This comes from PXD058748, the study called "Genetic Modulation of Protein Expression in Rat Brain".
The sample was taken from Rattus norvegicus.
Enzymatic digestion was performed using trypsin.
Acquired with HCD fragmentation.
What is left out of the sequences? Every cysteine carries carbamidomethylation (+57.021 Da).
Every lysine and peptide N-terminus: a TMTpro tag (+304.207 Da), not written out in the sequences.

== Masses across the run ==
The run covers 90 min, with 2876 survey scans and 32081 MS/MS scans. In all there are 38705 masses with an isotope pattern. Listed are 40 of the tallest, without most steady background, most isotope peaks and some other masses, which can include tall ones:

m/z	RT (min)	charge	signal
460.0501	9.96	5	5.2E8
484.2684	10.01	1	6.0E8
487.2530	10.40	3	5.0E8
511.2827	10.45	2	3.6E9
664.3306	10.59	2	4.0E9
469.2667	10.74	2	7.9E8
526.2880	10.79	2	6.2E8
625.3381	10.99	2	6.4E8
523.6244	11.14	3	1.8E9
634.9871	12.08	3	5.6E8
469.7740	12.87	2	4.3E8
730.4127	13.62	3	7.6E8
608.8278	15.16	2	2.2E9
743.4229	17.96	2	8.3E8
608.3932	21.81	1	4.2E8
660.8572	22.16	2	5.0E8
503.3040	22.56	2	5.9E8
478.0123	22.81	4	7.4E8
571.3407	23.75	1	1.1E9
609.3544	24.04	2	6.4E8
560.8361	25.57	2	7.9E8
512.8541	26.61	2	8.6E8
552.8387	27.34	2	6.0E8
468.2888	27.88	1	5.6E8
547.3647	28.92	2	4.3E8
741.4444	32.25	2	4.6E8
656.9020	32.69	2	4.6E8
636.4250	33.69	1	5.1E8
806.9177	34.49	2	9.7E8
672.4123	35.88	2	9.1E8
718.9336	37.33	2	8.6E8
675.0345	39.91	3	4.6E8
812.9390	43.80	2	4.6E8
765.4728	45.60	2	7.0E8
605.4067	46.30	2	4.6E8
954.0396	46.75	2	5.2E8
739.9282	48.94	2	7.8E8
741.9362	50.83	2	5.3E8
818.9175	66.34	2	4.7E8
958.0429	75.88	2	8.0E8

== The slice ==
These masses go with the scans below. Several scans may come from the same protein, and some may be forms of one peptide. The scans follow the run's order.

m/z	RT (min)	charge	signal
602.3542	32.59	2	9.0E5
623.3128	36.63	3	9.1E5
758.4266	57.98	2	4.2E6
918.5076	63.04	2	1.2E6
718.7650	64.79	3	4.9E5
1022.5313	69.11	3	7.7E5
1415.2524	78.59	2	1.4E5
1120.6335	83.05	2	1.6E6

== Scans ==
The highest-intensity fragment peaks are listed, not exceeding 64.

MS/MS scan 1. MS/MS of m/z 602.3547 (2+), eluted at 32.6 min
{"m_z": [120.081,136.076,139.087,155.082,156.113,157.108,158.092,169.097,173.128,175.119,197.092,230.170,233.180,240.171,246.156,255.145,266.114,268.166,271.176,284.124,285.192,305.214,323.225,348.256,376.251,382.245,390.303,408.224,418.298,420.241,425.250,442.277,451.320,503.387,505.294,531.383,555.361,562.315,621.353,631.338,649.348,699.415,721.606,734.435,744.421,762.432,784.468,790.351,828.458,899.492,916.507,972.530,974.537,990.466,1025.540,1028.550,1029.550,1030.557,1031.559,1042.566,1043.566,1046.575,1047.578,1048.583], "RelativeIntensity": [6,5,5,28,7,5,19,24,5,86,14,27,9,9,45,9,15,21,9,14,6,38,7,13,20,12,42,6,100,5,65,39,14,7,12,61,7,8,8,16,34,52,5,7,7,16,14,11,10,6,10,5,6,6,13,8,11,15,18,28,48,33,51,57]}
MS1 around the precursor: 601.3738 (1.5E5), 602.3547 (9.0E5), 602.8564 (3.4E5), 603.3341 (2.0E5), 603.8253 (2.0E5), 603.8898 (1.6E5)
Peptide call: AEGSLPGIR (99%)
Annotation: {"y1": 175.12, "y4-NH3": 425.25, "y7": 699.42, "y4": 442.28, "intact tag": 305.21, "b4": 649.35, "LPG internal": 268.17, "b1": 376.25, "y1-NH3": 158.09, "b5": 762.43, "b4-H2O": 631.34, "a1": 348.26, "b2": 505.29, "b7": 916.51, "y8": 828.46, "y2-NH3": 271.18, "b3": 562.32, "a4": 621.35, "a5": 734.44, "b5-H2O": 744.42, "y5": 555.36, "y1-H2O": 157.11}

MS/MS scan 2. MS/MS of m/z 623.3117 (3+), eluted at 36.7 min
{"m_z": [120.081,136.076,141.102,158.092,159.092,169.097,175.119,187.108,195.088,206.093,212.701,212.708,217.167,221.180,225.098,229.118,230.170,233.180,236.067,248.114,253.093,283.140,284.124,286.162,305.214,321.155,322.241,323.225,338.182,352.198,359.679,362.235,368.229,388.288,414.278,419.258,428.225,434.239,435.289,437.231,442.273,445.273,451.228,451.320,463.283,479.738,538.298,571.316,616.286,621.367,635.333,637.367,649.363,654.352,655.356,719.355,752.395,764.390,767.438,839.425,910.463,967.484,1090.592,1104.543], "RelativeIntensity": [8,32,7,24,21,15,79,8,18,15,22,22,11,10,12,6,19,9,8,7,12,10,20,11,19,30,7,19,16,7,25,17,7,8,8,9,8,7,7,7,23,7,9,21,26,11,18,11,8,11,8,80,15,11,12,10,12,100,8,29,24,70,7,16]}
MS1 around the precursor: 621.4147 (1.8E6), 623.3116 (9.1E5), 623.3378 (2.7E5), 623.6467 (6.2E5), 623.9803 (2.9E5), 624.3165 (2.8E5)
Peptide call: GTWDHGASDVSLYR (99%)
Annotation: {"b4": 764.39, "y5": 637.37, "y1": 175.12, "y9": 967.48, "immonium Y": 136.08, "y2-NH3": 321.16, "y7": 839.43, "b2": 463.28, "y8": 910.46, "y1-NH3": 158.09, "immonium W": 159.09, "intact tag": 305.21, "HG internal": 195.09, "y4": 538.30, "b1": 362.24, "y10": 1104.54, "y2": 338.18, "VS-H2O internal": 169.10, "b3": 649.36, "DH-CO internal": 225.10, "y6": 752.40, "DH internal": 253.09, "a3": 621.37, "b6^2+": 479.74, "b5^2+": 451.23, "b9^2+": 616.29, "VS internal": 187.11, "y3-NH3": 434.24, "b2-H2O": 445.27, "a2": 435.29}

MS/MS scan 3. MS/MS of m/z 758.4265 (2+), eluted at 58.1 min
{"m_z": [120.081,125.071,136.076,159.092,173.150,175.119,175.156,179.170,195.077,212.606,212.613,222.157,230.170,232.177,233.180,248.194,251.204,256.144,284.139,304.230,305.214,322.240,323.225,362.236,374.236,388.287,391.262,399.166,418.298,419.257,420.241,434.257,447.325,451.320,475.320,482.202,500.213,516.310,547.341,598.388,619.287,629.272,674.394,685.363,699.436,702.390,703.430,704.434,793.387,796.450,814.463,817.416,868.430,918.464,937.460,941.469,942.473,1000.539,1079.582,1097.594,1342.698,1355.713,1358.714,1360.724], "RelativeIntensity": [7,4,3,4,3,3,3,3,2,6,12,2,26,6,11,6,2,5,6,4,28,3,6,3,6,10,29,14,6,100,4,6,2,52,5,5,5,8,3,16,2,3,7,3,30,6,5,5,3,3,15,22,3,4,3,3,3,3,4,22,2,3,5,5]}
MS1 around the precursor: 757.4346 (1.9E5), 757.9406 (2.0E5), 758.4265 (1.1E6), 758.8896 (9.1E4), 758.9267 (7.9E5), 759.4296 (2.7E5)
Peptide call: NPWDTFK (99%)
Annotation: {"b1": 419.26, "y1": 451.32, "y3": 699.44, "a1": 391.26, "intact tag": 305.21, "b4": 817.42, "y6": 1097.59, "y2": 598.39, "y4": 814.46, "PWD internal": 399.17, "b2": 516.31, "a3": 674.39, "immonium F": 120.08, "b3": 702.39, "PW internal": 284.14, "PWDT internal": 500.21, "PW-CO internal": 256.14, "b5": 918.46, "y6-H2O": 1079.58, "immonium W": 159.09, "y5": 1000.54, "y4-H2O": 796.45, "b3-NH3": 685.36}

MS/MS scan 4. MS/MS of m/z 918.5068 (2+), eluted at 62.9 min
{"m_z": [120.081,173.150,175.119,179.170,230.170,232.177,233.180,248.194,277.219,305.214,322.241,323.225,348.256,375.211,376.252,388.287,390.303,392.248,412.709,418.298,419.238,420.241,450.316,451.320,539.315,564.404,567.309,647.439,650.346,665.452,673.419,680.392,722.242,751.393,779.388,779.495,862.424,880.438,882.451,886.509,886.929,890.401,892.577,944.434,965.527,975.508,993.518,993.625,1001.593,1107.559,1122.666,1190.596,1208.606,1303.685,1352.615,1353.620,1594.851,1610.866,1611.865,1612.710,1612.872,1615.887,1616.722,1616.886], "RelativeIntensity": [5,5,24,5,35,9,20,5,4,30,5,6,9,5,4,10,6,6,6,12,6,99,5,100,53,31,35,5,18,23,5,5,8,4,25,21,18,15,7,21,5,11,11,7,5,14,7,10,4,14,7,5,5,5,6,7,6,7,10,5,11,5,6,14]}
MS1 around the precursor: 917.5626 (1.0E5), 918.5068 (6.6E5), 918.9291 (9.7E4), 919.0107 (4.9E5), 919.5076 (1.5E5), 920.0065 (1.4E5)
Peptide call: DFM[+15.9949]ETLNTLK (99%)
Annotation: {"y1": 451.32, "b1": 420.24, "a2": 539.32, "b2": 567.31, "y2": 564.40, "intact tag": 305.21, "b4-CH4SO": 779.39, "y3": 665.45, "y4": 779.50, "p-CH4SO^2+": 886.51, "b3-CH4SO": 650.35, "b5-CH4SO": 880.44, "b7-CH4SO": 1107.56, "y5": 892.58, "y6": 993.63, "b5": 944.43, "b6-CH4SO": 993.52, "y7": 1122.67, "a1": 392.25, "y3-H2O": 647.44, "immonium F": 120.08, "b8-CH4SO": 1208.61}

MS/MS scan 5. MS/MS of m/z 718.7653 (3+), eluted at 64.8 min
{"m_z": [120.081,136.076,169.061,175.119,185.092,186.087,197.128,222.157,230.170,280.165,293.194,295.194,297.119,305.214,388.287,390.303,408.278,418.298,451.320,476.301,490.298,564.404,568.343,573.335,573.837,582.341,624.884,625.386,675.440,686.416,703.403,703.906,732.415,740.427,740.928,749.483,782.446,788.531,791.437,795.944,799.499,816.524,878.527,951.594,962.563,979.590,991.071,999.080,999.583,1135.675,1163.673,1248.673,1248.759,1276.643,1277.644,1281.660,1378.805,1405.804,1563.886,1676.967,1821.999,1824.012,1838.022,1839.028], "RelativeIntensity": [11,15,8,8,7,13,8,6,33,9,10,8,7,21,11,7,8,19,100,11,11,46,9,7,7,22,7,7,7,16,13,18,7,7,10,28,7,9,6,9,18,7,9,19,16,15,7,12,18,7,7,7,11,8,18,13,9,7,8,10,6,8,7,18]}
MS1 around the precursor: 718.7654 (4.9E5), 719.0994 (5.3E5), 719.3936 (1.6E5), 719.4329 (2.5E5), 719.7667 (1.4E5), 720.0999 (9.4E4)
Peptide call: LRELYPSLEGQLK (99%)
Annotation: {"y1": 451.32, "y2": 564.40, "y4": 749.48, "b7^2+": 582.34, "intact tag": 305.21, "a5": 951.59, "b1": 418.30, "b4-NH3": 799.50, "b9^2+ 13C": 703.91, "b5-NH3": 962.56, "b3-NH3": 686.42, "immonium Y": 136.08, "b5": 979.59, "GQ internal": 186.09, "b9^2+": 703.40, "b5^2+": 490.30, "b11^2+": 795.94, "a4": 788.53, "y5": 878.53, "b7-H2O^2+ 13C": 573.84, "b7-H2O^2+": 573.34, "a1": 390.30, "b4": 816.52, "PS internal": 185.09, "b9": 1405.80, "b7": 1163.67, "a7": 1135.68}

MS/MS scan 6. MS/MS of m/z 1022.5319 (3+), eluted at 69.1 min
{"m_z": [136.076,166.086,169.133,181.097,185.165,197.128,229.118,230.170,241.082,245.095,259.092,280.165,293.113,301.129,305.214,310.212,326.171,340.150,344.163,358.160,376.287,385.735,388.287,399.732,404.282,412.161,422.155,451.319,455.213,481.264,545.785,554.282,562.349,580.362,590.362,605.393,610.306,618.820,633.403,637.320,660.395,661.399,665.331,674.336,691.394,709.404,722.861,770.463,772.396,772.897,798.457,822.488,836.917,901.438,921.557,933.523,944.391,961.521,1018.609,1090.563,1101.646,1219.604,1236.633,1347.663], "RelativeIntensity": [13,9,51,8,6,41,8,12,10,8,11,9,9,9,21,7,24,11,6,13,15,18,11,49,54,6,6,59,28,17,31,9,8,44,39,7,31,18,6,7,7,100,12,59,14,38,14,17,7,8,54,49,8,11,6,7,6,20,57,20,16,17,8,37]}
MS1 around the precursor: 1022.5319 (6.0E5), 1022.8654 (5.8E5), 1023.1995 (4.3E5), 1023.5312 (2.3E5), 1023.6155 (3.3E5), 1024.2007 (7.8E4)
Peptide call: VWAHYEEQPVEEVM[+15.9949]PVLEEK (99%)
Annotation: {"b3": 661.40, "y1": 451.32, "b8^2+": 674.34, "y6": 1018.61, "b4": 798.46, "b1": 404.28, "PV-CO internal": 169.13, "y4": 822.49, "b4^2+": 399.73, "y2": 580.36, "PV internal": 197.13, "b2": 590.36, "y3": 709.40, "b8": 1347.66, "b7^2+": 610.31, "b6^2+": 545.79, "PVEE internal": 455.21, "PVE internal": 326.17, "intact tag": 305.21, "b5": 961.52, "b6": 1090.56, "b7": 1219.60, "b5^2+": 481.26, "a4": 770.46, "y7-CH4SO": 1101.65, "a1": 376.29, "b9^2+": 722.86, "y3-H2O": 691.39, "VEE internal": 358.16, "immonium Y": 136.08, "b8-H2O^2+": 665.33, "EE internal": 259.09, "b12^2+": 901.44, "VEE-H2O internal": 340.15, "EE-H2O internal": 241.08, "PVEEV internal": 554.28, "YE internal": 293.11, "HY internal": 301.13, "y2-H2O": 562.35, "b11^2+": 836.92, "M[+15.9949]P internal": 245.10, "VE internal": 229.12, "b10^2+ 13C": 772.90, "a5": 933.52, "b10^2+": 772.40, "PVL internal": 310.21, "a3": 633.40, "VM[+15.9949]P internal": 344.16, "y5": 921.56, "YEE internal": 422.16}

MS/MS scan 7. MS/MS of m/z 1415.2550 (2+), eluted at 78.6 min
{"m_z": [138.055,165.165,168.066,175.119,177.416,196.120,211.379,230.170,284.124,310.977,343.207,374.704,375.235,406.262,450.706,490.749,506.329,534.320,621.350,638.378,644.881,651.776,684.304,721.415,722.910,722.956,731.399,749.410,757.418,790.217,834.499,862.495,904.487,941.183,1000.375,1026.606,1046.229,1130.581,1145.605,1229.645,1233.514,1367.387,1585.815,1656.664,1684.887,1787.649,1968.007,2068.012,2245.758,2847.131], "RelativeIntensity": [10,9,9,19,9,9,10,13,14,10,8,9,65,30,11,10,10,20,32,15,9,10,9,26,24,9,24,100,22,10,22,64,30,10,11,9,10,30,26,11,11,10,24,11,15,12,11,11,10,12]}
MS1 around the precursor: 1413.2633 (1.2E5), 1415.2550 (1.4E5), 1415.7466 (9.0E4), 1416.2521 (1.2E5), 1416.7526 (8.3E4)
Peptide call: TQSQLPADVPGTTVPEFPVADSLR (99%)
Annotation: {"b4": 749.41, "y3": 375.24, "b5": 862.50, "b3": 621.35, "y8": 904.49, "b1": 406.26, "y10": 1130.58, "a4": 721.42, "b8": 1145.61, "y15": 1585.82, "b4-H2O": 731.40, "a5": 834.50, "y7": 757.42, "b2": 534.32, "y1": 175.12, "y16": 1684.89, "PAD internal": 284.12, "y19": 1968.01, "y11": 1229.65, "a2": 506.33}

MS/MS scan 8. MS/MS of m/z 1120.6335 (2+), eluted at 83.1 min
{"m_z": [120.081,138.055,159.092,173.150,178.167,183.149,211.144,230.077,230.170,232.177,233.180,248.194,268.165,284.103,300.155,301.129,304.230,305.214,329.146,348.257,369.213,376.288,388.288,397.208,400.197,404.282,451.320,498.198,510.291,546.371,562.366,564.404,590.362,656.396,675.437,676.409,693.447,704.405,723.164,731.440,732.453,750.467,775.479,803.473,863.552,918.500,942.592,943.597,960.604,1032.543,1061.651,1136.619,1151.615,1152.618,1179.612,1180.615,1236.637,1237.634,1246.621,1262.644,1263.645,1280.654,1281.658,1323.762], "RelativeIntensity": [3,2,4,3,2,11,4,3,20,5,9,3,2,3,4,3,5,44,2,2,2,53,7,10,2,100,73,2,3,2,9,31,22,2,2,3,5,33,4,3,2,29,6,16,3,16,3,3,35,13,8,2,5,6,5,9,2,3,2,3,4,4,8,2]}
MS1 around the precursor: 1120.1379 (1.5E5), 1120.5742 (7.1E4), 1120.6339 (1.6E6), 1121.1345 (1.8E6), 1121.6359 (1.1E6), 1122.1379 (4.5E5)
Peptide call: VWNVDNFTPIGEIK (99%)
Annotation: {"b1": 404.28, "y1": 451.32, "a1": 376.29, "intact tag": 305.21, "y6": 960.60, "b3": 704.41, "y2": 564.40, "y4": 750.47, "b2": 590.36, "b4": 803.47, "b5": 918.50, "b6": 1032.54, "PI-CO internal": 183.15, "PIGE internal": 397.21, "a2": 562.37, "y7": 1061.65, "a4": 775.48, "a7 13C": 1152.62, "b7": 1179.61, "y3": 693.45, "a7": 1151.62, "immonium W": 159.09, "b8-H2O 13C": 1263.65, "PI internal": 211.14, "IGE internal": 300.16, "b8": 1280.65, "WN internal": 301.13, "y6-H2O 13C": 943.60, "PIGEI internal": 510.29, "immonium F": 120.08, "a3": 676.41, "b8-H2O": 1262.64, "y5": 863.55, "y6-H2O": 942.59, "DN internal": 230.08, "PIG internal": 268.17, "WNV internal": 400.20, "TPIG internal": 369.21, "y4-H2O": 732.45, "y3-H2O": 675.44, "NVD internal": 329.15}

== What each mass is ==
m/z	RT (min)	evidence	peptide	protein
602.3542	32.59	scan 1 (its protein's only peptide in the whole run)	AEGSLPGIR	Rnf112 (rests on one peptide)
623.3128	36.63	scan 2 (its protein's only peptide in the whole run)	GTWDHGASDVSLYR	Col12a1 (rests on one peptide)
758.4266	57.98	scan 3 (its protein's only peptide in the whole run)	NPWDTFK	Adgrb3 (rests on one peptide)
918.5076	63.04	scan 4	DFM[+15.9949]ETLNTLK	Kif21b
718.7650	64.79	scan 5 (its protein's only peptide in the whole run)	LRELYPSLEGQLK	Uggt1 (rests on one peptide)
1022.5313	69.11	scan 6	VWAHYEEQPVEEVM[+15.9949]PVLEEK	Snd1
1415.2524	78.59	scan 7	TQSQLPADVPGTTVPEFPVADSLR	Dop1b
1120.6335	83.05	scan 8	VWNVDNFTPIGEIK	Kif21b

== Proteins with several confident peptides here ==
- Scans 4 and 8: 2 peptides of Kinesin-like protein KIF21B (Kif21b, F1M5N7). These scans cover residues 354-363 and 1568-1581 of its 1634 residues.